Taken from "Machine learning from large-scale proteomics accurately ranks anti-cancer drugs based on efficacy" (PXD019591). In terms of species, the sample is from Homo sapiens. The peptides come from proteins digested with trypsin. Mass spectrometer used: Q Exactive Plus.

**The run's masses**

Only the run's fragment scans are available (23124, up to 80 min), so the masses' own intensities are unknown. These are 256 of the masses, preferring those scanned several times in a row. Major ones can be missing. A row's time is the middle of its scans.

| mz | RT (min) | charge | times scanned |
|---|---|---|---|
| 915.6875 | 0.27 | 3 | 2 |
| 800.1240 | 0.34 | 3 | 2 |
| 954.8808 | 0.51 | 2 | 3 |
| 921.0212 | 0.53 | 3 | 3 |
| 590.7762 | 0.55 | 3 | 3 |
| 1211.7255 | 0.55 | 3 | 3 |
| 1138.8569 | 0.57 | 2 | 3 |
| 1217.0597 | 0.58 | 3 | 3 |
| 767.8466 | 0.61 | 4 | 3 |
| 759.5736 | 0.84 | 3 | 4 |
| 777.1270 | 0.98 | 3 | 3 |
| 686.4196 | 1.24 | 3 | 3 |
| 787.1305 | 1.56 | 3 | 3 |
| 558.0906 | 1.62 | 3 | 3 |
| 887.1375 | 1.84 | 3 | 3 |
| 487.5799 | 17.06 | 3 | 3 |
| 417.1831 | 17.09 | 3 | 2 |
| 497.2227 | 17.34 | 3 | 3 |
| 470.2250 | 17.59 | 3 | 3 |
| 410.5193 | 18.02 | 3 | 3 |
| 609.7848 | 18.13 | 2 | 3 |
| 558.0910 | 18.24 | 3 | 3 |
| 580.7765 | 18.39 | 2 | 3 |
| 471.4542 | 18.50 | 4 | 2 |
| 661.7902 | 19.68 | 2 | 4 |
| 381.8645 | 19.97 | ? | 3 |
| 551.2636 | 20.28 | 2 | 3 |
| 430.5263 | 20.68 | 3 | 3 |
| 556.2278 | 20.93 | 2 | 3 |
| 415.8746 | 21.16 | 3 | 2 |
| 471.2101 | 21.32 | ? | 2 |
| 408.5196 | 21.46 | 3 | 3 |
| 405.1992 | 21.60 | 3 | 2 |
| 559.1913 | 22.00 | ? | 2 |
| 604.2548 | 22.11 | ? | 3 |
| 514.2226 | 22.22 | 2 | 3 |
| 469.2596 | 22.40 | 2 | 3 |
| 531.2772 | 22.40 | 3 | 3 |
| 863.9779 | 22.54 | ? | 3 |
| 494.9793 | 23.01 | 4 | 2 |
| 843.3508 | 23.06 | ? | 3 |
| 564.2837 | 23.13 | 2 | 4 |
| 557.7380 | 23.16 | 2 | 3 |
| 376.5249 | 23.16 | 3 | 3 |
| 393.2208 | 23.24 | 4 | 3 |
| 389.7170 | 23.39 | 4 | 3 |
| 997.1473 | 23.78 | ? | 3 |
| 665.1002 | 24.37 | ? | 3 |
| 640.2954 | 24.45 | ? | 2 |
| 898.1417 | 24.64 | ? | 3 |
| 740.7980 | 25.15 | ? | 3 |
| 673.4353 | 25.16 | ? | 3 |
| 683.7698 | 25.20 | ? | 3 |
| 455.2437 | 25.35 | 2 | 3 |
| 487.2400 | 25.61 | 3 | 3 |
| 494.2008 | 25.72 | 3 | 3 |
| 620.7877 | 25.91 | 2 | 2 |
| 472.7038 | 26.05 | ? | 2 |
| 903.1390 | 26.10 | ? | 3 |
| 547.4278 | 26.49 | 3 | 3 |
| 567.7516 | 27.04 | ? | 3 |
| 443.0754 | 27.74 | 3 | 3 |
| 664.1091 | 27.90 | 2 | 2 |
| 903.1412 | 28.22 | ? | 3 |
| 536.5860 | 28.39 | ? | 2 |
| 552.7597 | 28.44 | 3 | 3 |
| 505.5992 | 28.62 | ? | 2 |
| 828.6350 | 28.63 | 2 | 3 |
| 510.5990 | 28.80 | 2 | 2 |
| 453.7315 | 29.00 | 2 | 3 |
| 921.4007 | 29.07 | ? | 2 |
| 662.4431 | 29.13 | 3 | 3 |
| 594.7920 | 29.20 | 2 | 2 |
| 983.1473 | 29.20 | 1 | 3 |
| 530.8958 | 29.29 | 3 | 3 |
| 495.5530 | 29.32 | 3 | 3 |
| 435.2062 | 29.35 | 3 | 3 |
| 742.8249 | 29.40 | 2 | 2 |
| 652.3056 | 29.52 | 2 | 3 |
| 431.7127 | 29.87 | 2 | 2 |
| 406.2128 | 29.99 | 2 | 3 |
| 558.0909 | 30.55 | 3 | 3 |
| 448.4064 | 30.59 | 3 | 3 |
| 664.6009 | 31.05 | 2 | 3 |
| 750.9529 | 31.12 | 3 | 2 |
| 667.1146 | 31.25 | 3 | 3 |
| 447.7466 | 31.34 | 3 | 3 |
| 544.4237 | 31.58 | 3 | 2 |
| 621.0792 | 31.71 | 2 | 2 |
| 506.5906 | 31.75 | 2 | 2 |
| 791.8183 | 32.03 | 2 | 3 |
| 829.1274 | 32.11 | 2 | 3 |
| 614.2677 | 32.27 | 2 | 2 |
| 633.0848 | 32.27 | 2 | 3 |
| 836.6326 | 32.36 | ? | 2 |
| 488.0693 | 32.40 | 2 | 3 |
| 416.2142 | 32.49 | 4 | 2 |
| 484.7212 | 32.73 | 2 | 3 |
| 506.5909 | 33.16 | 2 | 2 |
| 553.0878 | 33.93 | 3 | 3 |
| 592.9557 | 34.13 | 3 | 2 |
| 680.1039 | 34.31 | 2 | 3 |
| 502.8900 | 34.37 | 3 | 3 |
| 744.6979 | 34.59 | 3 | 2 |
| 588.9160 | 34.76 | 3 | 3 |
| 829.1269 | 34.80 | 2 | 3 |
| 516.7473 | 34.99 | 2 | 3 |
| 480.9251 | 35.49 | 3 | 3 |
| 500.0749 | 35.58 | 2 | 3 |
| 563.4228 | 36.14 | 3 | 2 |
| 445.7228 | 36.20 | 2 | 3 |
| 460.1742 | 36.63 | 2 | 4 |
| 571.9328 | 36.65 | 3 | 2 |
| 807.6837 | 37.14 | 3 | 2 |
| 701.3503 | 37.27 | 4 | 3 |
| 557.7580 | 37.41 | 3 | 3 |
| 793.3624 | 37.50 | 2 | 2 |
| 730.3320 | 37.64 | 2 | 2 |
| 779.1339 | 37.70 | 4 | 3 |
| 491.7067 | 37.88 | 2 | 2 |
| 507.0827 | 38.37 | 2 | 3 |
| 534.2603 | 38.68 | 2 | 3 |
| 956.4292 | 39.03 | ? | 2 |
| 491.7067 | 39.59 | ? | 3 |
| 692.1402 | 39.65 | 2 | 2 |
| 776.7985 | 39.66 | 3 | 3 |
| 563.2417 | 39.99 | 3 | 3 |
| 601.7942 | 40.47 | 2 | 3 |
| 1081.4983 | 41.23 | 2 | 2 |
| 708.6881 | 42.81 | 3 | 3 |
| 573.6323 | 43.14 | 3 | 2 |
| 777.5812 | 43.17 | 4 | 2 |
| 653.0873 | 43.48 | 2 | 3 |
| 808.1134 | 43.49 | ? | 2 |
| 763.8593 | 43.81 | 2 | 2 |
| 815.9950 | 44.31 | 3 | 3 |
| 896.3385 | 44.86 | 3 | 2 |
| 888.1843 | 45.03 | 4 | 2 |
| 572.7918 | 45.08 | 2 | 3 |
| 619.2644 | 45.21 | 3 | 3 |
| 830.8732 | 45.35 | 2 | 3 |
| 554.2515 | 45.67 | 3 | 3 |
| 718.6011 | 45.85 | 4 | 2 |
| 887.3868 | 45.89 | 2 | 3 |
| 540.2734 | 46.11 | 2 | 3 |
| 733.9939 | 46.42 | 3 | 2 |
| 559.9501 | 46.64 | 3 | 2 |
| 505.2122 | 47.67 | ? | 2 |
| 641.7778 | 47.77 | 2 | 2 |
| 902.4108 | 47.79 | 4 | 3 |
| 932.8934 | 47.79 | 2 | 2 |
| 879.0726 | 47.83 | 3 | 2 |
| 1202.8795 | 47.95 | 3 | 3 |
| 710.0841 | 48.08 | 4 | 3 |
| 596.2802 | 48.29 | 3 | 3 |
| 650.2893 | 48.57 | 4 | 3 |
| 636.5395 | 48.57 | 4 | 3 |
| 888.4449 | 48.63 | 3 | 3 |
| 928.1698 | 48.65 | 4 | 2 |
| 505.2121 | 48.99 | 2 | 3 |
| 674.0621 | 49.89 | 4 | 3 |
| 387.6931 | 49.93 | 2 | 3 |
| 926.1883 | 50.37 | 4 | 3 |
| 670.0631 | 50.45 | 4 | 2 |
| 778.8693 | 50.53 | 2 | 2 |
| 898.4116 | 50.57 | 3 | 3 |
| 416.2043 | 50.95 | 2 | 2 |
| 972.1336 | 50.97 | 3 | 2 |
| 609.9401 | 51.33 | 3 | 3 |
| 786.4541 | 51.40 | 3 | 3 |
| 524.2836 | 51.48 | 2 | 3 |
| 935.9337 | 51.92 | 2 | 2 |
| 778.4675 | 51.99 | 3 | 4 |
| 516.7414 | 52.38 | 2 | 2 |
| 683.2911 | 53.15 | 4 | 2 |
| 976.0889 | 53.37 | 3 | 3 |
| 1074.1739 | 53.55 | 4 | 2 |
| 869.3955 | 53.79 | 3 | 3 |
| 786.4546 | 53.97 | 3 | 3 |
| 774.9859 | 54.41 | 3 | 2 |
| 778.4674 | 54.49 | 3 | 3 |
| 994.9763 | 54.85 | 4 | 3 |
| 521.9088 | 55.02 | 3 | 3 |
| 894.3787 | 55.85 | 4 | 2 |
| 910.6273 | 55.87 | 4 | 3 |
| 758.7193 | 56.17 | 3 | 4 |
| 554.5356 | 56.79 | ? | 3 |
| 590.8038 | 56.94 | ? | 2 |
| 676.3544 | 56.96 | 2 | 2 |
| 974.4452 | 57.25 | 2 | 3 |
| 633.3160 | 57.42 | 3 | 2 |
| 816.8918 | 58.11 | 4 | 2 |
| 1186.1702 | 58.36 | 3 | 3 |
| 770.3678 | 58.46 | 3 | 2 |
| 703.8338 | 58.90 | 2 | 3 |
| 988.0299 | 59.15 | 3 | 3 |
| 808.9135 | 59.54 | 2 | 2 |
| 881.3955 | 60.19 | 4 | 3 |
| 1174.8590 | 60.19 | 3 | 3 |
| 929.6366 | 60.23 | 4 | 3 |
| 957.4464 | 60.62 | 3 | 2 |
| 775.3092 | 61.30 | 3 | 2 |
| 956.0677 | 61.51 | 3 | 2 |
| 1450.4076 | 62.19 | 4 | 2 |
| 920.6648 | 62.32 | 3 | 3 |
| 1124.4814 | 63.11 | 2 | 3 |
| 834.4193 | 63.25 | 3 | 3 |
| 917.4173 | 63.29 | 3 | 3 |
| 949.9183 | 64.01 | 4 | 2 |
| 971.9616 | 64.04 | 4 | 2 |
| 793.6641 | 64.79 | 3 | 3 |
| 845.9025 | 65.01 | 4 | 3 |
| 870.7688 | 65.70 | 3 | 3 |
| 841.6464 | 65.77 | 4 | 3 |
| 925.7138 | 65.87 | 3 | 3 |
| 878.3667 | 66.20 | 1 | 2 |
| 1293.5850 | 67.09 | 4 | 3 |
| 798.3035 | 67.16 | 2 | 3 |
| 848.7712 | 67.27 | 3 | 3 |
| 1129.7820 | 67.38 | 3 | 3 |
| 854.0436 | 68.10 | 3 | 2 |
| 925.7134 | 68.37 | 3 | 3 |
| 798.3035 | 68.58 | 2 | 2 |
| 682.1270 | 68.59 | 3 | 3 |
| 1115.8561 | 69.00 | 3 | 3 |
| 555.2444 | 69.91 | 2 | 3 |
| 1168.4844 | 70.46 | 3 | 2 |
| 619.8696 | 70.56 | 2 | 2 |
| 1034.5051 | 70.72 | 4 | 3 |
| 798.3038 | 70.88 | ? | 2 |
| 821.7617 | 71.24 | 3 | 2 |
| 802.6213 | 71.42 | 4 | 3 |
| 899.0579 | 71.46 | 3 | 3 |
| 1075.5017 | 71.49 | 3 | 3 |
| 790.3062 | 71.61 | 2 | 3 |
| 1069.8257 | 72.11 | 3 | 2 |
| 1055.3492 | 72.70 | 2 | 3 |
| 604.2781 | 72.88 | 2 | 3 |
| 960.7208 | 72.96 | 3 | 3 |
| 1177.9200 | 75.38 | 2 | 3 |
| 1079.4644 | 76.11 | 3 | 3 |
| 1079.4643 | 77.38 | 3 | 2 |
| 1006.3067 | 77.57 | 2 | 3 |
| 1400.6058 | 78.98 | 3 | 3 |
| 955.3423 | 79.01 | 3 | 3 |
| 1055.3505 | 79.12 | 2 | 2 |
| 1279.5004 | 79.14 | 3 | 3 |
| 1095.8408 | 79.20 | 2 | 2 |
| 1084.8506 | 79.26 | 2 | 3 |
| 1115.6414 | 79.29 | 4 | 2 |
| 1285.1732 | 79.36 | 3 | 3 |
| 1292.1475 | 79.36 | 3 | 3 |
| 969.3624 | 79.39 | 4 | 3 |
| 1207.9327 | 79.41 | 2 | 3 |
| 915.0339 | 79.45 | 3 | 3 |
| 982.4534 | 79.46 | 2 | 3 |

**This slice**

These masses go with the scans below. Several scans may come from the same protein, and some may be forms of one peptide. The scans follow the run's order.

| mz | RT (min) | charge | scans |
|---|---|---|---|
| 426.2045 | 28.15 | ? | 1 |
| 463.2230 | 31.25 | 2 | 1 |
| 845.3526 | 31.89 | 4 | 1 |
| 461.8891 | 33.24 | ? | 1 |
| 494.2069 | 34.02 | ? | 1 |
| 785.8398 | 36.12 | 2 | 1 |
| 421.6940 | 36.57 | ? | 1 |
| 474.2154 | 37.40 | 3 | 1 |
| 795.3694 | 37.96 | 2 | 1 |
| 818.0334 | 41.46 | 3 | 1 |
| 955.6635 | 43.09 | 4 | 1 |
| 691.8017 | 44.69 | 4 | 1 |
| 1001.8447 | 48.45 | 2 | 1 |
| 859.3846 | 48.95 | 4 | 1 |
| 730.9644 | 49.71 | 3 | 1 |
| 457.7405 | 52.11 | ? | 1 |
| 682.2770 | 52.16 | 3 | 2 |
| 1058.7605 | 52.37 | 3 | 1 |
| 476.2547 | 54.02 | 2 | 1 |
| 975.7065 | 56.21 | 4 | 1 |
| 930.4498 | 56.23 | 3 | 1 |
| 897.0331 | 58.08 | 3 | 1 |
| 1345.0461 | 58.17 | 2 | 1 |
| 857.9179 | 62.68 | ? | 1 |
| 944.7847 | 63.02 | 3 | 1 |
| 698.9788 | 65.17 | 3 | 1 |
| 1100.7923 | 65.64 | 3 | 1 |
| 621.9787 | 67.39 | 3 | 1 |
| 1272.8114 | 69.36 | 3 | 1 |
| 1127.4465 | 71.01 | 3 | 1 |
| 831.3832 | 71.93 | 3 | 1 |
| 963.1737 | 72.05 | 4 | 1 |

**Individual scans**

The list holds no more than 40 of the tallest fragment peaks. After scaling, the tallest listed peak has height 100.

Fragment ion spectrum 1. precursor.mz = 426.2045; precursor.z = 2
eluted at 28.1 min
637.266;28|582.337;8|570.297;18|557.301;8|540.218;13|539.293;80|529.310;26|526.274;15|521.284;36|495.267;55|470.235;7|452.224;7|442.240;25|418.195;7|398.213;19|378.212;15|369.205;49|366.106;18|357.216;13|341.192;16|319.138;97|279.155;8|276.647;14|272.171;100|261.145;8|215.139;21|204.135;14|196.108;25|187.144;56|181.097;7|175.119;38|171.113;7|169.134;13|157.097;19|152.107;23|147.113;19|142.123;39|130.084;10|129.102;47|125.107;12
Fragment ions:
  175.12 y1
  187.14 a2
  215.14 b2
  272.17 y2
  319.14 y5^2
  341.19 y3-98
  366.11 internal-PTS(ph)
  442.24 y4-98
  539.29 y5-98
  540.22 y4
  637.27 y5
Interpretation: LTPTS(ph)PR
Est. probability: 0.90

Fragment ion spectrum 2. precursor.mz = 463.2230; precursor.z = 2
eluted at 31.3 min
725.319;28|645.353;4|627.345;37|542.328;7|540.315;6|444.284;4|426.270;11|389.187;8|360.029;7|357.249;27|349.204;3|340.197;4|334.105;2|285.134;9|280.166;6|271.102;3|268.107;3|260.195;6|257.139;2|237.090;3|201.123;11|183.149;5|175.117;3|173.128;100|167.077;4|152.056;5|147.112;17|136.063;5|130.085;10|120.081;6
Fragment ions:
  130.09 y1-17
  147.11 y1
  173.13 a2
  201.12 b2
  260.20 y2
  357.25 y3
  426.27 y4-98
  540.32 y5-98
  627.35 y6-98
  725.32 y6
Interpretation: SLSNS(ph)PIK
Est. probability: 0.85
Could also be: SLS(ph)NSPIK, 0.15

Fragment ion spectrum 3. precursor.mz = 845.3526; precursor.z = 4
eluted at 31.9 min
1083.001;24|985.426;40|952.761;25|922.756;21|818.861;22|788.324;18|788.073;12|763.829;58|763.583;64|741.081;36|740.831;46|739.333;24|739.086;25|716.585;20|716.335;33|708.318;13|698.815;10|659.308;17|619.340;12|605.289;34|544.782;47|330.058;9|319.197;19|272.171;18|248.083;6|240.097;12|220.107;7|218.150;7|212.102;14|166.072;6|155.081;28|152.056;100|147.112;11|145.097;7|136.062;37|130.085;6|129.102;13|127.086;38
Fragment ions:
  129.10 y1-18
  130.09 y1-17
  147.11 y1
  155.08 b2-98
  212.10 b3-98
  218.15 y2
  319.20 y3
  544.78 y10^2
  619.34 y6
  659.31 y12-98^2
Interpretation: AT(ph)GPPSQNSNIGTGRGSEGDC(cam)S(ph)PEDKNSVTAK
Est. probability: 0.25
Could also be: ATGPPS(ph)QNSNIGTGRGSEGDC(cam)S(ph)PEDKNSVTAK, 0.15; ATGPPSQNS(ph)NIGTGRGSEGDC(cam)S(ph)PEDKNSVTAK, 0.15; ATGPPSQNSNIGTGRGS(ph)EGDC(cam)S(ph)PEDKNSVTAK, 0.10; none of these, 0.35

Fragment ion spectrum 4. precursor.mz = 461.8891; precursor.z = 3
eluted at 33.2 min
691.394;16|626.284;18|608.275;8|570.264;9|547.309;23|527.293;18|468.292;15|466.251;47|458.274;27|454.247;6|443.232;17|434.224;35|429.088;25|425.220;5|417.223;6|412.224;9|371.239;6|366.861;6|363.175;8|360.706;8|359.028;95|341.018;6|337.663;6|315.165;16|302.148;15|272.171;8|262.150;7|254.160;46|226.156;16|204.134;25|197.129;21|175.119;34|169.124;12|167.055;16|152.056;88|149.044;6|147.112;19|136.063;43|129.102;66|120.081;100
Fragment ions:
  129.10 y1-18
  147.11 y1
  204.13 y2
  254.16 b2
  315.17 y3-18
  434.22 y4
  547.31 y5
  626.28 b6-98
Interpretation: RPSSS(ph)EIITEGK
Est. probability: 0.50
Could also be: RPS(ph)SSEIITEGK, 0.25; RPSS(ph)SEIITEGK, 0.25

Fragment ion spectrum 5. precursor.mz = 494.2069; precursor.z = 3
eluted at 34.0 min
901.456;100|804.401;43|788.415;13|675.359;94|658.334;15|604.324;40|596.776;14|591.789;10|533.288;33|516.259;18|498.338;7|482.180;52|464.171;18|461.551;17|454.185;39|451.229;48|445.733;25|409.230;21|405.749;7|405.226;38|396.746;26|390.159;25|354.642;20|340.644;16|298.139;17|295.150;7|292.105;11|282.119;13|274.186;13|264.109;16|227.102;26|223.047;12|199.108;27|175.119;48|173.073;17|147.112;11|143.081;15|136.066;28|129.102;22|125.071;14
Fragment ions:
  143.08 internal-AA
  175.12 y1
  199.11 internal-PE-28
  227.10 internal-PE
  264.11 internal-SGH-18
  274.19 y2
  282.12 internal-SGH
  298.14 internal-PEA
  354.64 b7-98^2
  390.16 b8-98^2
  405.23 y3
  451.23 y8^2
  461.55 parent-98^3
  482.18 b5-98
  516.26 y4-17
  533.29 y4
  591.79 y11^2
  604.32 y5
  658.33 y6-17
  675.36 y6
  804.40 y7
  901.46 y8
Interpretation: S(ph)MSGHPEAAQMVR
Est. probability: 0.95

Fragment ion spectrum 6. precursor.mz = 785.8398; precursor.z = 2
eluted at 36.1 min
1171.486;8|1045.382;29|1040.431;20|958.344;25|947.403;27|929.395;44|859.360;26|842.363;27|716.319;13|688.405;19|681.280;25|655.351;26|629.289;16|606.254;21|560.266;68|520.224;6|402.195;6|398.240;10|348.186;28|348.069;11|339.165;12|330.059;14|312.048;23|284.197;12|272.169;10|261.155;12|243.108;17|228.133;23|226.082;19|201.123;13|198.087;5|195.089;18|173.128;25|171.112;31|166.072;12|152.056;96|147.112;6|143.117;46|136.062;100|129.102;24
Fragment ions:
  129.10 y1-18
  143.12 a2
  147.11 y1
  171.11 b2
  261.16 y2
  284.20 b3
  348.19 y3
  398.24 b4
  560.27 y5
  629.29 y6-98
  716.32 y7-98
  947.40 y10-98
  958.34 y9
  1045.38 y10
Interpretation: GILNQSSGSS(ph)PDSNK
Est. probability: 0.90
Could also be: GILNQSSGS(ph)SPDSNK, 0.05

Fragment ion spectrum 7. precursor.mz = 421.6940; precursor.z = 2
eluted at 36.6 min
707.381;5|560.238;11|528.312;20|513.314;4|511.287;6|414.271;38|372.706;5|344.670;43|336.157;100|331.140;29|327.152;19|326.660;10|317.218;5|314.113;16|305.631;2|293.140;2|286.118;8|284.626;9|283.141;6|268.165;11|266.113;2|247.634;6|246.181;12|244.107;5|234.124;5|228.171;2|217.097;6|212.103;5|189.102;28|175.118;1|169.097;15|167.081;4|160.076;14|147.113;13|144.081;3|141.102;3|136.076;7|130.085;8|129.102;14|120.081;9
Fragment ions:
  120.08 imm. F
  129.10 y1-18
  130.09 y1-17
  147.11 y1
  217.10 b2-98
  228.17 y2-18
  246.18 y2
  268.17 internal-PAV
  283.14 internal-NPA
  317.22 y3
  331.14 b3-98
  372.71 parent-98^2
  414.27 y4
  511.29 y5-17
  528.31 y5
Interpretation: S(ph)FNPAVK
Est. probability: 0.98

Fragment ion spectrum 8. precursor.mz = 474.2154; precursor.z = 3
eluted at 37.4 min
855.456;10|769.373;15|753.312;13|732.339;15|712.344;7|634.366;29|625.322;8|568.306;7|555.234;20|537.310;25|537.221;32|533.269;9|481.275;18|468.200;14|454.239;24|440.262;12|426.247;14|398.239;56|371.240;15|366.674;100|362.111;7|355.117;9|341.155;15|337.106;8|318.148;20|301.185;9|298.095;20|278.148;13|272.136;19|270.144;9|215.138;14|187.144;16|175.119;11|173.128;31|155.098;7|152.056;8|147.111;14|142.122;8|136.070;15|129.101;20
Fragment ions:
  129.10 y1-18
  147.11 y1
  298.10 b2
  301.19 y3
  337.11 b3-18
  355.12 b3
  398.24 y4
  468.20 b4
  481.28 y5-98
  537.22 b5-18
  555.23 b5
  568.31 y6-98
  753.31 y7
  855.46 y9-98
Interpretation: HC(cam)GLSLSST(ph)PPGK
Est. probability: 0.60
Could also be: HC(cam)GLSLS(ph)STPPGK, 0.20; HC(cam)GLSLSS(ph)TPPGK, 0.15

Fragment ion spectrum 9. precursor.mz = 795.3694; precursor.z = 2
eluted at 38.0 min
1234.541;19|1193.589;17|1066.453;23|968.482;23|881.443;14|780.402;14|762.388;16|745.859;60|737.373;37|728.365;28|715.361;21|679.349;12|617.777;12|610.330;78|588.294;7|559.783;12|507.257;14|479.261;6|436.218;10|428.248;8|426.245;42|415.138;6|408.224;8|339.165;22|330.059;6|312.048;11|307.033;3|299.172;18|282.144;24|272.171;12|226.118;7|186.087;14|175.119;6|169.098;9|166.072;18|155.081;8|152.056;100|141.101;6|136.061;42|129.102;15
Fragment ions:
  141.10 internal-PA-28
  155.08 internal-GP
  169.10 internal-PA
  175.12 y1
  186.09 b2
  226.12 internal-GPA
  272.17 y2
  282.14 b3-17
  299.17 b3
  339.17 b4-17
  426.25 y4
  436.22 b5-17
  507.26 b6-17
  610.33 y6
  617.78 y12^2
  679.35 y7-98
  780.40 y8-98
  881.44 y9-98
  968.48 y10-98
  1066.45 y10
  1193.59 y13-98
  1234.54 y12
Interpretation: QGLGPASTTS(ph)PSPGPR
Est. probability: 0.95

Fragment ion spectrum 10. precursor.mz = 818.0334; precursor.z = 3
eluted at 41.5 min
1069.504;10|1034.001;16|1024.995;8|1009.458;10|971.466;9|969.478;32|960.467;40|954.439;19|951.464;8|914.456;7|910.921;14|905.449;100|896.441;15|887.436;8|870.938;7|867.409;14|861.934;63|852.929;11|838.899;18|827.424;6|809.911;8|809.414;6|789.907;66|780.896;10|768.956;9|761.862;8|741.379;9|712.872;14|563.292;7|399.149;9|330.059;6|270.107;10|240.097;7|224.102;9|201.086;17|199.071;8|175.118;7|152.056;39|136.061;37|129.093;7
Fragment ions:
  175.12 y1
  199.07 b2-18
  201.09 internal-AE
  270.11 b3-18
  399.15 b4-18
  563.29 y4
  712.87 y12-98^2
  741.38 y13-98^2
  761.86 y12^2
  789.91 y14-98^2
  838.90 y14^2
  861.93 y16-98^2
  867.41 y15^2
  905.45 y17-98^2
  910.92 y16^2
  954.44 y17^2
  969.48 y18-98^2
  971.47 y8-98
  1009.46 y18-18^2
  1034.00 y19-98^2
Interpretation: ESAEQSSGPGPSLRPQNS(ph)TTWR
Est. probability: 0.85
Could also be: ESAEQSSGPGPS(ph)LRPQNSTTWR, 0.05; ESAEQSSGPGPSLRPQNST(ph)TWR, 0.05

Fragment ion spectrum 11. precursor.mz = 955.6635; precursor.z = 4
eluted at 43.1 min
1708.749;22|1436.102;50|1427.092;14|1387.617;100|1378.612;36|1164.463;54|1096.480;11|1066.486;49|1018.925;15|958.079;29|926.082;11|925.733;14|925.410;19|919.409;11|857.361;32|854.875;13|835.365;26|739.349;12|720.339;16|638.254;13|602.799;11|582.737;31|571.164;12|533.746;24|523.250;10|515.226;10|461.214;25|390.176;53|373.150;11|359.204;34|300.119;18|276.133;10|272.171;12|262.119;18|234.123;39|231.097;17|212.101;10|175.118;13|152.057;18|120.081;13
Fragment ions:
  120.08 imm. F
  175.12 y1
  212.10 internal-PN
  231.10 internal-TE
  234.12 a2
  262.12 b2
  276.13 internal-FQ
  359.20 y3
  373.15 b3-17
  390.18 b3
  461.21 b4
  515.23 b5-17
  533.75 y10-98^2
  582.74 y10^2
  638.25 y11-18^2
  739.35 y7-98
  925.73 y25^3
  958.08 y26^3
  1066.49 y10-98
  1096.48 y20-98^2
  1164.46 y10
  1387.62 y26-98^2
Interpretation: NFQAATESVPNSGNIHN(deam)GSLEQTEEPETSS(ph)HSPSR
Est. probability: 0.80
Could also be: none of these, 0.20

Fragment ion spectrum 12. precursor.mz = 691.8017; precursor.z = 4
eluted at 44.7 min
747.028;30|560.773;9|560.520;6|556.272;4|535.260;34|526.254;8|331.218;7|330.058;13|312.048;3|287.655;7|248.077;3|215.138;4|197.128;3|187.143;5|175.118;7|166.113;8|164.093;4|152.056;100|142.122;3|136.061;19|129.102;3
Fragment ions:
  166.11 y2^2
  175.12 y1
  187.14 a2
  197.13 b2-18
  215.14 b2
  287.66 y4^2
  331.22 y2
  526.25 y8-18^2
  535.26 y8^2
Interpretation: LTDPHRAPS(ph)DTGSLS(ph)PPWDQDRR
Est. probability: 0.20
Could also be: LTDPHRAPSDTGS(ph)LS(ph)PPWDQDRR, 0.15; LTDPHRAPSDT(ph)GSLS(ph)PPWDQDRR, 0.10; none of these, 0.55

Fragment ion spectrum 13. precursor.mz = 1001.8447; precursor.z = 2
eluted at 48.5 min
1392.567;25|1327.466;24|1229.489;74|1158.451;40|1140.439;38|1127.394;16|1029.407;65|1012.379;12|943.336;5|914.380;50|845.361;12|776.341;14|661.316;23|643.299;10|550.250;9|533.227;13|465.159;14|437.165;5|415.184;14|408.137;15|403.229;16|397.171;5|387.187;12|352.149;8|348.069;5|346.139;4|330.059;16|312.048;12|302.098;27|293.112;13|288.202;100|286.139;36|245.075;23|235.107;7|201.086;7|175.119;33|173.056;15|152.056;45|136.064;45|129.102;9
Fragment ions:
  175.12 y1
  286.14 b3
  288.20 y2
  302.10 internal-GDE
  387.19 a4
  397.17 b4-18
  403.23 y3
  408.14 internal-DEY
  415.18 b4
  465.16 internal-GDEY
  643.30 y5-18
  661.32 y5
  776.34 y6
  845.36 y7-98
  943.34 y7
  1127.39 y9-98
  1327.47 y11-98
Interpretation: IGDEYAEDS(ph)S(ph)DEEDIR
Est. probability: 0.99

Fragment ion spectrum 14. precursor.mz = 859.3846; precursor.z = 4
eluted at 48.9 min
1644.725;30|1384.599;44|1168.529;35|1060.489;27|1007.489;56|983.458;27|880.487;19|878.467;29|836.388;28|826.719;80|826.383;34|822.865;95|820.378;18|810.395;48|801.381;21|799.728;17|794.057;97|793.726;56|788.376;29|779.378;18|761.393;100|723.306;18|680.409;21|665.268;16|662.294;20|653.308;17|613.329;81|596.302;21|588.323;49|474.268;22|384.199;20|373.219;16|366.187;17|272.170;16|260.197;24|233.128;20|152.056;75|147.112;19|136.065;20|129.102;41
Fragment ions:
  596.30 b6-17
  613.33 b6
  723.31 y6
  822.87 y14^2
  836.39 y7
  878.47 b9-98
  983.46 y8
  1168.53 y10
  1384.60 y12
  1644.73 y14
Interpretation: KADVQAPVS(ph)PSETSQANPYSEGQFLDEHHSV
Est. probability: 0.65
Could also be: KADVQAPVSPSETS(ph)QANPYSEGQFLDEHHSV, 0.15; KADVQAPVSPSET(ph)SQANPYSEGQFLDEHHSV, 0.05; none of these, 0.15

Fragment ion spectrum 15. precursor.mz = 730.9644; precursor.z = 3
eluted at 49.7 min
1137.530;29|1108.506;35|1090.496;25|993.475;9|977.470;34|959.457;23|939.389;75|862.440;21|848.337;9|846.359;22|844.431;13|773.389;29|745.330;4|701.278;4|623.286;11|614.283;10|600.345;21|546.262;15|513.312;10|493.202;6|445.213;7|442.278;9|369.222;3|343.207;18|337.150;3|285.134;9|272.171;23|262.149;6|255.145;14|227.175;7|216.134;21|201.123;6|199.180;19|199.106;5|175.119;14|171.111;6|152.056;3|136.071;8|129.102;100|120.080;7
Fragment ions:
  120.08 imm. F
  171.11 internal-AV
  175.12 y1
  199.11 b2-17
  216.13 b2
  255.15 b3-18
  272.17 y2
  285.13 internal-FH
  343.21 y3
  442.28 y4
  493.20 b9-98^2
  513.31 y5
  600.35 y6
  614.28 y11-18^2
  623.29 y11^2
  701.28 b7-98
  745.33 y13-18^2
  844.43 y8-18
  846.36 y15-98^2
  848.34 b8-98
  862.44 y8
  939.39 y17-98^2
  959.46 y9-18
  977.47 y9
  1090.50 y10-18
  1108.51 y10
Interpretation: SKGES(ph)DDFHMDFDSAVAPR
Est. probability: 0.99

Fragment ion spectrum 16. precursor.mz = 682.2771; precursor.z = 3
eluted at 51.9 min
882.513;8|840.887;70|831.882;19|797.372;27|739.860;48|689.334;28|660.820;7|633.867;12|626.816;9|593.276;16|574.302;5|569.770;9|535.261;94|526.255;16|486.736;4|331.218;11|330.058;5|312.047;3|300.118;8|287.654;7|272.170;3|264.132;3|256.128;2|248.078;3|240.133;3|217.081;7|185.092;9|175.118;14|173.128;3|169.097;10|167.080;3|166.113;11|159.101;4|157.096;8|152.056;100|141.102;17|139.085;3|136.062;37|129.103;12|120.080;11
Fragment ions:
  141.10 a2
  166.11 y2^2
  169.10 b2
  175.12 y1
  256.13 b3
  287.65 y4^2
  300.12 internal-PSD
  331.22 y2
  486.74 y7^2
  526.26 y8-18^2
  535.26 y8^2
  569.77 y9-98^2
  574.30 y4
  689.33 y5
Interpretation: APSDT(ph)GSLS(ph)PPWDQDRR
Est. probability: 0.35
Could also be: APS(ph)DTGSLS(ph)PPWDQDRR, 0.30; APSDTGS(ph)LS(ph)PPWDQDRR, 0.30

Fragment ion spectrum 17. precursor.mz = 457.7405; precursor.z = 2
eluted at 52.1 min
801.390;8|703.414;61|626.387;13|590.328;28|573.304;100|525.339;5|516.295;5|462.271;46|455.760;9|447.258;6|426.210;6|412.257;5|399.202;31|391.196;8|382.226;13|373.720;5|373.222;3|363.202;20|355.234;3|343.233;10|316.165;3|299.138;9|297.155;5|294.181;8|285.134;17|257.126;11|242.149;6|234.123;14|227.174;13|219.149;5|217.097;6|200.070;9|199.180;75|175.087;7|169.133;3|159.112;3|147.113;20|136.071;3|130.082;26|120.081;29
Fragment ions:
  120.08 imm. F
  147.11 y1
  199.18 a2
  227.17 b2
  242.15 internal-LQ
  294.18 y2
  355.23 b3
  363.20 y3-98
  462.27 y4-98
  590.33 y5-98
  703.41 y6-98
  801.39 y6
Interpretation: ILQVS(ph)FK
Est. probability: 0.99

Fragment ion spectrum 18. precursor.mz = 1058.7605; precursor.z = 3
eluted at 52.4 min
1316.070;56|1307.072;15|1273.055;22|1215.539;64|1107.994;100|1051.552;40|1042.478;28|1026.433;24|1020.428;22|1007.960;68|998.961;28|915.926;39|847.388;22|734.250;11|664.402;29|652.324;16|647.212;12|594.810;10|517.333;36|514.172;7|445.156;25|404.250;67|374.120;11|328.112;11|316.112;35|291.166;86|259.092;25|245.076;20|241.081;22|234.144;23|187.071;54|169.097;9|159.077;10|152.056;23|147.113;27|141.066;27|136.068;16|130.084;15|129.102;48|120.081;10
Fragment ions:
  120.08 imm. F
  129.10 y1-18
  130.08 y1-17
  147.11 y1
  159.08 a2
  187.07 b2
  234.14 y2
  241.08 internal-EE-18
  245.08 internal-DE
  259.09 internal-EE
  291.17 y3
  316.11 b3
  374.12 internal-DEE
  404.25 y4
  445.16 b4
  514.17 b5-18
  517.33 y5
  594.81 y10^2
  647.21 b6
  652.32 y11^2
  664.40 y6
  734.25 b7
  847.39 y15^2
  915.93 y16^2
  998.96 y18-18^2
  1007.96 y18^2
  1042.48 y19-98^2
  1051.55 y9
  1107.99 y20-98^2
  1215.54 y22-98^2
  1273.06 y23-98^2
Interpretation: ADEESDSQMS(ph)PSHSSTDDHSNWFIIGSK
Est. probability: 0.95

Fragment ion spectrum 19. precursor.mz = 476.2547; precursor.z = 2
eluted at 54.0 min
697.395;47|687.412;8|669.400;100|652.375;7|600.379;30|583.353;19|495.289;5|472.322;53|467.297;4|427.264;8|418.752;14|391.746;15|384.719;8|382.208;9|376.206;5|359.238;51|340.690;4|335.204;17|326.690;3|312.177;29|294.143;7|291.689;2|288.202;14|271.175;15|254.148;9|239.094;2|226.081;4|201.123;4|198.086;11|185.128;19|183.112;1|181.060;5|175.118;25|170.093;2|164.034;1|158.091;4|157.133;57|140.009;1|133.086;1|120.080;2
Fragment ions:
  157.13 a2
  158.09 y1-17
  175.12 y1
  185.13 b2
  254.15 b3-98
  271.18 y2-17
  288.20 y2
  335.20 y6-98^2
  359.24 y3
  382.21 b4-98
  391.75 y7-98^2
  427.26 parent-98^2
  472.32 y4
  495.29 b5-98
  583.35 y5-17
  600.38 y5
  669.40 y6-98
Interpretation: ALS(ph)QLALR
Est. probability: 0.99

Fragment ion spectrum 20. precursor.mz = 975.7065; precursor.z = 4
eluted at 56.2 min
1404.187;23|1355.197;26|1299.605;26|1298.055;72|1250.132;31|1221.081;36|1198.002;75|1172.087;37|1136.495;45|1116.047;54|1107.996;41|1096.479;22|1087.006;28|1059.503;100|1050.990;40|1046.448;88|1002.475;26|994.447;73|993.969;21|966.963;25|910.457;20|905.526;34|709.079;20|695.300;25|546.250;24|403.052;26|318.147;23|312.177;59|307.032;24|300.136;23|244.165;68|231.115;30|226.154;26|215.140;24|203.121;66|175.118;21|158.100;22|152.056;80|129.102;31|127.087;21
Fragment ions:
  129.10 y1-18
  215.14 a2
  226.15 y2-18
  244.17 y2
  905.53 y8
  910.46 y16-98^2
  994.45 b10
  1299.61 y23-98^2
Interpretation: LEGPPEANADPLGVLINS(ph)DS(ph)ESDKEEKPQHSVIPK
Est. probability: 0.30
Could also be: LEGPPEANADPLGVLINS(ph)DSES(ph)DKEEKPQHSVIPK, 0.25; none of these, 0.45

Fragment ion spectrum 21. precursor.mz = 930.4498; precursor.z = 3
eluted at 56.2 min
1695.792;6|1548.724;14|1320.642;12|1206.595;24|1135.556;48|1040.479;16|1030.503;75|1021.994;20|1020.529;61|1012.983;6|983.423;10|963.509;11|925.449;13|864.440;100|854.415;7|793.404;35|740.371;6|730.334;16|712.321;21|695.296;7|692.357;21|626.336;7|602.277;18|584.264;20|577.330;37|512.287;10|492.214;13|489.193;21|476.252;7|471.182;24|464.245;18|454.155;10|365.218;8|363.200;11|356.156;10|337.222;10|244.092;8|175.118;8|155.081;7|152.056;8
Fragment ions:
  155.08 internal-PG
  175.12 y1
  244.09 internal-QD
  356.16 b4-18
  363.20 y3
  365.22 internal-PGPL
  464.25 y4
  471.18 b5-18
  489.19 b5
  512.29 internal-PGPLF
  577.33 y5
  584.26 b6-18
  602.28 b6
  692.36 y6
  712.32 b7-18
  730.33 b7
  793.40 y7
  864.44 y8
  963.51 y9
  1020.53 y10
  1021.99 y20-17^2
  1030.50 y20^2
  1135.56 y11
  1206.60 y12
  1320.64 y13
  1548.72 y15
  1695.79 y16
Interpretation: SGTQDIQPGPLFNNNADGVATDITSTR
Est. probability: 0.99

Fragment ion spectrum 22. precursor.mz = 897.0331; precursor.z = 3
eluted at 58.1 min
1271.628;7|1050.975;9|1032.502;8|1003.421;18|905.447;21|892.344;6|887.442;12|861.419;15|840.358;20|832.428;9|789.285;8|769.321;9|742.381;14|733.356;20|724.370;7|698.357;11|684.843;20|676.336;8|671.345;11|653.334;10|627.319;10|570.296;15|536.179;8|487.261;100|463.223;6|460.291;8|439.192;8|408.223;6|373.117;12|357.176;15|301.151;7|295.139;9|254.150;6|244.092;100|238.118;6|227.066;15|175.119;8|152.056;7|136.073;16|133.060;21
Fragment ions:
  136.07 imm. Y
  175.12 y1
  227.07 b2-17
  244.09 b2
  357.18 b3
  373.12 internal-PDC(cam)
  487.26 y5
  536.18 internal-PDC(cam)Y
  570.30 y6-98
  671.35 y7-98
  742.38 y8-98
  769.32 y7
  840.36 y8
  892.34 b7
  905.45 y9-98
  1003.42 y9
Interpretation: DQLPDC(cam)YSTT(ph)PGGTLYATT(ph)PGGTR
Est. probability: 0.55
Could also be: DQLPDC(cam)YS(ph)TTPGGTLYATT(ph)PGGTR, 0.10; DQLPDC(cam)YST(ph)TPGGTLYATT(ph)PGGTR, 0.10; DQLPDC(cam)YSTTPGGT(ph)LYATT(ph)PGGTR, 0.05; none of these, 0.20

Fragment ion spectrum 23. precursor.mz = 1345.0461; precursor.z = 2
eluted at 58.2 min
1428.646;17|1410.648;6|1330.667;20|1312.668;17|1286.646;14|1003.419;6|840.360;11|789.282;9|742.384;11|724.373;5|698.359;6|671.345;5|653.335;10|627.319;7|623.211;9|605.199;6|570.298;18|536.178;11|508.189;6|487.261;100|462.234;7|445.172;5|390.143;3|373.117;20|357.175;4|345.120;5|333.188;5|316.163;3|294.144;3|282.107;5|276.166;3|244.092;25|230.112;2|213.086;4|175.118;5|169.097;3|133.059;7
Fragment ions:
  175.12 y1
  213.09 internal-PD
  244.09 b2
  276.17 y2
  316.16 y3-17
  333.19 y3
  357.18 b3
  373.12 internal-PDC(cam)
  487.26 y5
  536.18 internal-PDC(cam)Y
  570.30 y6-98
  623.21 internal-PDC(cam)YS
  671.35 y7-98
  742.38 y8-98
  840.36 y8
  1003.42 y9
  1330.67 y14-98
  1410.65 y14-18
  1428.65 y14
Interpretation: DQLPDC(cam)YSTT(ph)PGGTLYATT(ph)PGGTR
Est. probability: 0.35
Could also be: DQLPDC(cam)YS(ph)TTPGGTLYATT(ph)PGGTR, 0.30; DQLPDC(cam)Y(ph)STTPGGTLYATT(ph)PGGTR, 0.20; DQLPDC(cam)YST(ph)TPGGTLYATT(ph)PGGTR, 0.05

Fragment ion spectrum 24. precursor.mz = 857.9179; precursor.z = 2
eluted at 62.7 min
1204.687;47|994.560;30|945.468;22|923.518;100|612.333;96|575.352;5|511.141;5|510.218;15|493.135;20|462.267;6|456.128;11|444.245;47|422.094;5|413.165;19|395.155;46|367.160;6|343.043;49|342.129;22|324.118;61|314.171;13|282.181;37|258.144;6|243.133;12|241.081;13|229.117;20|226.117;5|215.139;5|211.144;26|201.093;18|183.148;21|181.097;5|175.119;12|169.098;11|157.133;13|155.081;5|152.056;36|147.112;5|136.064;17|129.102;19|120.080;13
Fragment ions:
  129.10 y1-18
  147.11 y1
  169.10 internal-AP
  183.15 internal-PL-28
  211.14 internal-PL
  215.14 internal-TI
  241.08 b2-98
  258.14 y2-18
  282.18 internal-APL
  342.13 b3-98
  413.17 b4-98
  422.09 b3-18
  444.25 y4
  462.27 y9^2
  493.14 b4-18
  510.22 b5-98
  511.14 b4
  612.33 y6
  923.52 y9
  994.56 y10
  1204.69 y12
Interpretation: (ac)-S(ph)ETAPLAPTIPAPAEK
Est. probability: 0.95

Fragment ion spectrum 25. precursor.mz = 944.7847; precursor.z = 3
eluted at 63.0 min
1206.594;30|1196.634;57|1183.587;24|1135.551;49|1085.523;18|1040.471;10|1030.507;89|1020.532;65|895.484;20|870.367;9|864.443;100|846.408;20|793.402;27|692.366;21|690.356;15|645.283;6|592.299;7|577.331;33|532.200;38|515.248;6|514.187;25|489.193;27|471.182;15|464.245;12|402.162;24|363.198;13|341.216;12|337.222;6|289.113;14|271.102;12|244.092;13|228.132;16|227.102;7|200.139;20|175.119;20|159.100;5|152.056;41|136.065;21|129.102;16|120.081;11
Against scan 21, the neutral mass is about 43.00 Da heavier. Shared peaks include scan 21's y4, y5, y7, y8, y10, y11, y12 and y20^2. Moved by the same mass: scan 21's b5 to 532.20, b6 to 645.28.
Fragment ions:
  120.08 imm. F
  175.12 y1
  228.13 internal-GVA
  244.09 internal-QD
  271.10 b3-18
  289.11 b3
  363.20 y3
  402.16 internal-GTQD
  464.25 y4
  514.19 b5-18
  532.20 b5
  577.33 y5
  645.28 b6
  793.40 y7
  864.44 y8
  1020.53 y10
  1030.51 y20^2
  1085.52 y21-18^2
  1135.55 y11
  1206.59 y12
Interpretation: (carb)-SGTQDIQPGPLFNNNADGVATDITSTR
Est. probability: 0.85
Could also be: none of these, 0.15

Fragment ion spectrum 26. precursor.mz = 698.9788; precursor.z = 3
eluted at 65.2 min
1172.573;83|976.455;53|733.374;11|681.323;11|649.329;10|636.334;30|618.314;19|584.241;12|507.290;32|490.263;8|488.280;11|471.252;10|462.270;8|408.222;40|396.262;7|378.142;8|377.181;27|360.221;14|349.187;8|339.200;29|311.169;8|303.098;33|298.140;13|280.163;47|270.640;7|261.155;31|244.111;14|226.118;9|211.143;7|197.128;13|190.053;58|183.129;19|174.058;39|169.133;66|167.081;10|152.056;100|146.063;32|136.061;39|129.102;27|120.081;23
Fragment ions:
  129.10 y1-18
  190.05 b1
  261.16 y2
  311.17 internal-PVN
  339.20 internal-PLQ
  360.22 y3
  378.14 internal-S(ph)PL
  471.25 y4-17
  488.28 y4
  584.24 b5-98
  733.37 y6
  976.46 y8
  1172.57 y10
Interpretation: (ac)-M(ox)EVS(ph)PLQPVNENMQVNK
Est. probability: 0.98

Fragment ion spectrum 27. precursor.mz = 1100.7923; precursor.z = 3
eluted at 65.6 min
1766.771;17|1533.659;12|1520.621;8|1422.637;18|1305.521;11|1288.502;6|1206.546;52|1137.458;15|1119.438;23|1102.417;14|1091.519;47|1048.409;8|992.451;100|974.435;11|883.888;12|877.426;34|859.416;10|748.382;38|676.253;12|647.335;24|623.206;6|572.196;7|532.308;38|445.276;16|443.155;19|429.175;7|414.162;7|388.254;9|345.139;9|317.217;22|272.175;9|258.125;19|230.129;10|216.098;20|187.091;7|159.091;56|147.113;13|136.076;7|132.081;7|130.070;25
Fragment ions:
  136.08 imm. Y
  147.11 y1
  159.09 imm. W
  216.10 internal-SQ
  230.13 a2
  258.13 b2
  317.22 y3
  345.14 internal-SQE
  388.25 y4
  445.28 y5
  532.31 y6
  647.34 y7
  748.38 y8
  859.42 y9-18
  877.43 y9
  883.89 y17-98^2
  974.44 y10-18
  992.45 y10
  1048.41 b10-18
  1091.52 y11
  1119.44 b11-18
  1137.46 b11
  1206.55 y12
  1305.52 b12-18
  1422.64 y14-98
  1520.62 y14
  1766.77 y17-98
Interpretation: WAYNNSDGGTAWISQES(ph)FDVDETDSGAGLK
Est. probability: 0.90
Could also be: WAYNNSDGGTAWIS(ph)QESFDVDETDSGAGLK, 0.05

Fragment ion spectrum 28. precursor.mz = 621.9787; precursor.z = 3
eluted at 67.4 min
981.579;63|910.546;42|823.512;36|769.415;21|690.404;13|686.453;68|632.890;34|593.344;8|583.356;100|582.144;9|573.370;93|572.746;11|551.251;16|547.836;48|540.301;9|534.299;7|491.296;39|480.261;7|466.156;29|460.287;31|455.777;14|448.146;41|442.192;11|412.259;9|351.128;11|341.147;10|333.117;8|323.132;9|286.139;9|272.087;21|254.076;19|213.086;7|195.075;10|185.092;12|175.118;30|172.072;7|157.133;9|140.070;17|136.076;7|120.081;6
Fragment ions:
  175.12 y1
  213.09 b2-18
  286.14 internal-DVA
  412.26 y7^2
  455.78 y8^2
  460.29 y4
  491.30 y9^2
  547.84 y10^2
  573.37 y5
  582.14 b5-18
  583.36 y11^2
  632.89 y12^2
  686.45 y6
  690.40 y13^2
  823.51 y7
  910.55 y8
  981.58 y9
Interpretation: ETS(ph)SDVALASHILTALR
Est. probability: 0.45
Could also be: ET(ph)SSDVALASHILTALR, 0.35; ETSS(ph)DVALASHILTALR, 0.20

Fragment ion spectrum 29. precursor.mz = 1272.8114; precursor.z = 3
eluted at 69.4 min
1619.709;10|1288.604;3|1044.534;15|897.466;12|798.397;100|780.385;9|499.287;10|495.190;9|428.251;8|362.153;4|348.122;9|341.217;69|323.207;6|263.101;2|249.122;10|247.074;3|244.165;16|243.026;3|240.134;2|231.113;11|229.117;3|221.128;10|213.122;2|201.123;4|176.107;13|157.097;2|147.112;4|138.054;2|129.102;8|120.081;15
Fragment ions:
  120.08 imm. F
  129.10 y1-18
  147.11 y1
  201.12 internal-DL-28
  221.13 a2
  229.12 internal-DL
  231.11 b2-18
  244.17 y2
  247.07 internal-MD
  249.12 b2
  263.10 internal-DF
  323.21 y3-18
  341.22 y3
  348.12 internal-TMD
  362.15 b3-18
  428.25 y4
  495.19 b4
  499.29 y5
  780.39 y8-18
  798.40 y8
  897.47 y9
  1044.53 y10
  1288.60 y12
  1619.71 y15
Interpretation: FTMDLDS(ph)DEDFS(ph)DFDEKTDDEDFVPSDASPPK
Est. probability: 0.75
Could also be: none of these, 0.25

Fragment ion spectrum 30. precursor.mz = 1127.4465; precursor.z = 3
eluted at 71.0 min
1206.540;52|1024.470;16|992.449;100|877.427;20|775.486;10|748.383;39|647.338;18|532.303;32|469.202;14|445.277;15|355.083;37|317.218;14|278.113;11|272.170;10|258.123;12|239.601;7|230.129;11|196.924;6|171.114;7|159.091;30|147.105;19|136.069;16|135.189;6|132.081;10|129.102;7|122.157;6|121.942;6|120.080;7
Fragment ions:
  120.08 imm. F
  129.10 y1-18
  159.09 imm. W
  171.11 internal-GL
  230.13 a2
  258.12 b2
  278.11 internal-YN
  317.22 y3
  445.28 y5
  532.30 y6
  647.34 y7
  748.38 y8
  877.43 y9
  992.45 y10
  1206.54 y12
Interpretation: WAYNNS(ph)DGGTAWIS(ph)QESFDVDETDSGAGLK
Est. probability: 0.20
Could also be: WAYNNS(ph)DGGTAWISQES(ph)FDVDETDSGAGLK, 0.10; WAYNNSDGGTAWIS(ph)QES(ph)FDVDETDSGAGLK, 0.10; WAY(ph)NNSDGGTAWIS(ph)QESFDVDETDSGAGLK, 0.10; none of these, 0.50

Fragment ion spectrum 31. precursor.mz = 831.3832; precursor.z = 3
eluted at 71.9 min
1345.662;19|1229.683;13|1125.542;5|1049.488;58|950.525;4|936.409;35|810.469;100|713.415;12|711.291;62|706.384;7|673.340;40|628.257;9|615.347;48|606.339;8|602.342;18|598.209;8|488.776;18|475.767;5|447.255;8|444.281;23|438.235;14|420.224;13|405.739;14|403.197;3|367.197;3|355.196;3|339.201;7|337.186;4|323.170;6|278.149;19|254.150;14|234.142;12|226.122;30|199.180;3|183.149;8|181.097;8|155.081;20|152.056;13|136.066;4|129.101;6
Fragment ions:
  129.10 y1-18
  155.08 internal-PG
  181.10 b2-98
  234.14 y2
  254.15 internal-PGV
  278.15 b3-98
  339.20 internal-LPQ
  355.20 internal-PGVT
  367.20 internal-PPTA
  405.74 y8^2
  444.28 y4
  447.26 y9-98^2
  598.21 b5-98
  628.26 internal-PPC(cam)C(cam)L
  673.34 y13^2
  711.29 b6-98
  713.42 y7
  810.47 y8
  936.41 b8-98
  1049.49 b9-98
  1345.66 y13
Interpretation: T(ph)PPC(cam)C(cam)LPQIPGVTT(ph)PPTAPLSK
Est. probability: 0.85
Could also be: T(ph)PPC(cam)C(cam)LPQIPGVT(ph)TPPTAPLSK, 0.10

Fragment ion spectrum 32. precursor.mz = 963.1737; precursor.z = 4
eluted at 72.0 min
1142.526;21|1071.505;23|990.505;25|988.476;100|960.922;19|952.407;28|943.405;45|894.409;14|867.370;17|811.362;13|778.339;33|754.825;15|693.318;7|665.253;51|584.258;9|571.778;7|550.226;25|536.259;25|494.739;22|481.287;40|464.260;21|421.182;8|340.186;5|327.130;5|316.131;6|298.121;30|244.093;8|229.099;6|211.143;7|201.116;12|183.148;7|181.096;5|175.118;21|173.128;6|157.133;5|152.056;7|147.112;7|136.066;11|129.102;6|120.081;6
Fragment ions:
  175.12 y1
  183.15 internal-PL-28
  211.14 internal-PL
  229.10 internal-PM
  244.09 internal-AGD
  298.12 internal-PMS-18
  316.13 internal-PMS
  421.18 y3
  481.29 b4-98
  494.74 y8^2
  536.26 y9-98^2
  550.23 y4
  571.78 y10-98^2
  584.26 b14^3
  665.25 y5
  693.32 y13-98^2
  754.83 b12^2
  778.34 y6
  811.36 b13^2
  867.37 b14-17^2
  894.41 b24^3
  960.92 b16-18^2
  988.48 y8
  1071.51 y9-98
  1142.53 y10-98
Interpretation: QRLT(ph)PRPSPS(ph)PMIESTPMSIAGDAT(ph)PLLDEMDR
Est. probability: 0.35
Could also be: QRLT(ph)PRPS(ph)PSPMIESTPMSIAGDAT(ph)PLLDEMDR, 0.30; QRLTPRPS(ph)PS(ph)PMIESTPMSIAGDAT(ph)PLLDEMDR, 0.10; none of these, 0.25

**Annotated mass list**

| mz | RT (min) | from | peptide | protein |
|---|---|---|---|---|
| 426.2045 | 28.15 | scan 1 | LTPTS(ph)PR | CRACR2A |
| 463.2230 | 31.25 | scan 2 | SLSNS(ph)PIK (site uncertain) | ATRX |
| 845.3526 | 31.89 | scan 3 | AT(ph)GPPSQNSNIGTGRGSEGDC(cam)S(ph)PEDKNSVTAK (only a guess) | GPATCH8, if the peptide is right |
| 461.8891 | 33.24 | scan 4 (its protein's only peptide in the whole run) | RPSSS(ph)EIITEGK (site uncertain) | SENP7 (rests on one peptide) |
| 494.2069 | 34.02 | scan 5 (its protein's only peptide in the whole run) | S(ph)MSGHPEAAQMVR | CKAP5 (rests on one peptide) |
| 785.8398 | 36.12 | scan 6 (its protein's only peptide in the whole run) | GILNQSSGSS(ph)PDSNK (site uncertain) | PIK3C2A (rests on one peptide) |
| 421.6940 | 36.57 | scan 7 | S(ph)FNPAVK | NUFIP1 |
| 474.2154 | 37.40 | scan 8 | HC(cam)GLSLSST(ph)PPGK (site uncertain) | CENPU |
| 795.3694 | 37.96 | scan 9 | QGLGPASTTS(ph)PSPGPR | ARHGAP4 |
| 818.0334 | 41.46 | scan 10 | ESAEQSSGPGPSLRPQNS(ph)TTWR (site uncertain) | PRRC2A |
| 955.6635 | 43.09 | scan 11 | NFQAATESVPNSGNIHN(deam)GSLEQTEEPETSS(ph)HSPSR (uncertain) | FAM193A, if the peptide is right |
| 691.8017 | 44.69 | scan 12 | LTDPHRAPS(ph)DTGSLS(ph)PPWDQDRR (only a guess) | MIA2, if the peptide is right |
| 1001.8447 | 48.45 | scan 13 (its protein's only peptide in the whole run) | IGDEYAEDS(ph)S(ph)DEEDIR | BOP1 (rests on one peptide) |
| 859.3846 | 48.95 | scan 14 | KADVQAPVS(ph)PSETSQANPYSEGQFLDEHHSV (site uncertain) | RIF1 |
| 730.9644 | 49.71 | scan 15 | SKGES(ph)DDFHMDFDSAVAPR | TOP2A |
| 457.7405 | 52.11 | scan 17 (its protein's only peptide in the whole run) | ILQVS(ph)FK | ELAVL1 (rests on one peptide) |
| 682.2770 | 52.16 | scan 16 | APSDT(ph)GSLS(ph)PPWDQDRR (site uncertain) | MIA2 |
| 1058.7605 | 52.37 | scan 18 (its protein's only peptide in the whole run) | ADEESDSQMS(ph)PSHSSTDDHSNWFIIGSK | SUPT20H (rests on one peptide) |
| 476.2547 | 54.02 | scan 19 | ALS(ph)QLALR | CDT1 |
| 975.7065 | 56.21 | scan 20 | LEGPPEANADPLGVLINS(ph)DS(ph)ESDKEEKPQHSVIPK (only a guess) | NUFIP1, if the peptide is right |
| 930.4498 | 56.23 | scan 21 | SGTQDIQPGPLFNNNADGVATDITSTR | ZC3HAV1 |
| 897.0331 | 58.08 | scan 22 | DQLPDC(cam)YSTT(ph)PGGTLYATT(ph)PGGTR (site uncertain) | EIF4EBP3 |
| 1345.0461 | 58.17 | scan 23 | DQLPDC(cam)YSTT(ph)PGGTLYATT(ph)PGGTR (site uncertain) | EIF4EBP3 |
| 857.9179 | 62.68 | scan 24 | (ac)-S(ph)ETAPLAPTIPAPAEK | H1-3 |
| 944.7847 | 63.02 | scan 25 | (carb)-SGTQDIQPGPLFNNNADGVATDITSTR | ZC3HAV1 |
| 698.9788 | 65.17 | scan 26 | (ac)-M(ox)EVS(ph)PLQPVNENMQVNK | TOP2A |
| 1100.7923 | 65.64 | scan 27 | WAYNNSDGGTAWISQES(ph)FDVDETDSGAGLK (site uncertain) | DFFA |
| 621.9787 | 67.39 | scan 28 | ETS(ph)SDVALASHILTALR (site uncertain) | DFFA |
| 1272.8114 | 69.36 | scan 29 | FTMDLDS(ph)DEDFS(ph)DFDEKTDDEDFVPSDASPPK (uncertain) | TOP2A, if the peptide is right |
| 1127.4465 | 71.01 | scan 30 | WAYNNS(ph)DGGTAWIS(ph)QESFDVDETDSGAGLK (only a guess) | DFFA, if the peptide is right |
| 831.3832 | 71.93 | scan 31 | T(ph)PPC(cam)C(cam)LPQIPGVTT(ph)PPTAPLSK (site uncertain) | EIF4EBP3 |
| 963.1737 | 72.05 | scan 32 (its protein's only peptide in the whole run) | QRLT(ph)PRPSPS(ph)PMIESTPMSIAGDAT(ph)PLLDEMDR (only a guess) | SUPT6H, if the peptide is right (rests on one peptide) |

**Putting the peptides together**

- Scans 15 and 26: 2 peptides of DNA topoisomerase 2-alpha (TOP2A, P11388). These scans cover residues 1-17 and 1491-1509 of its 1531 residues. Scan 29 may belong here too.
- Scans 22, 23 and 31: 2 peptides of Eukaryotic translation initiation factor 4E-binding protein 3 (EIF4EBP3, O60516). These scans cover residues 14-37 and 56-77 of its 100 residues.
- Scans 27 and 28: 2 peptides of DNA fragmentation factor subunit alpha (DFFA, O00273). These scans cover residues 94-123 and 230-246 of its 331 residues. Scan 30 may belong here too.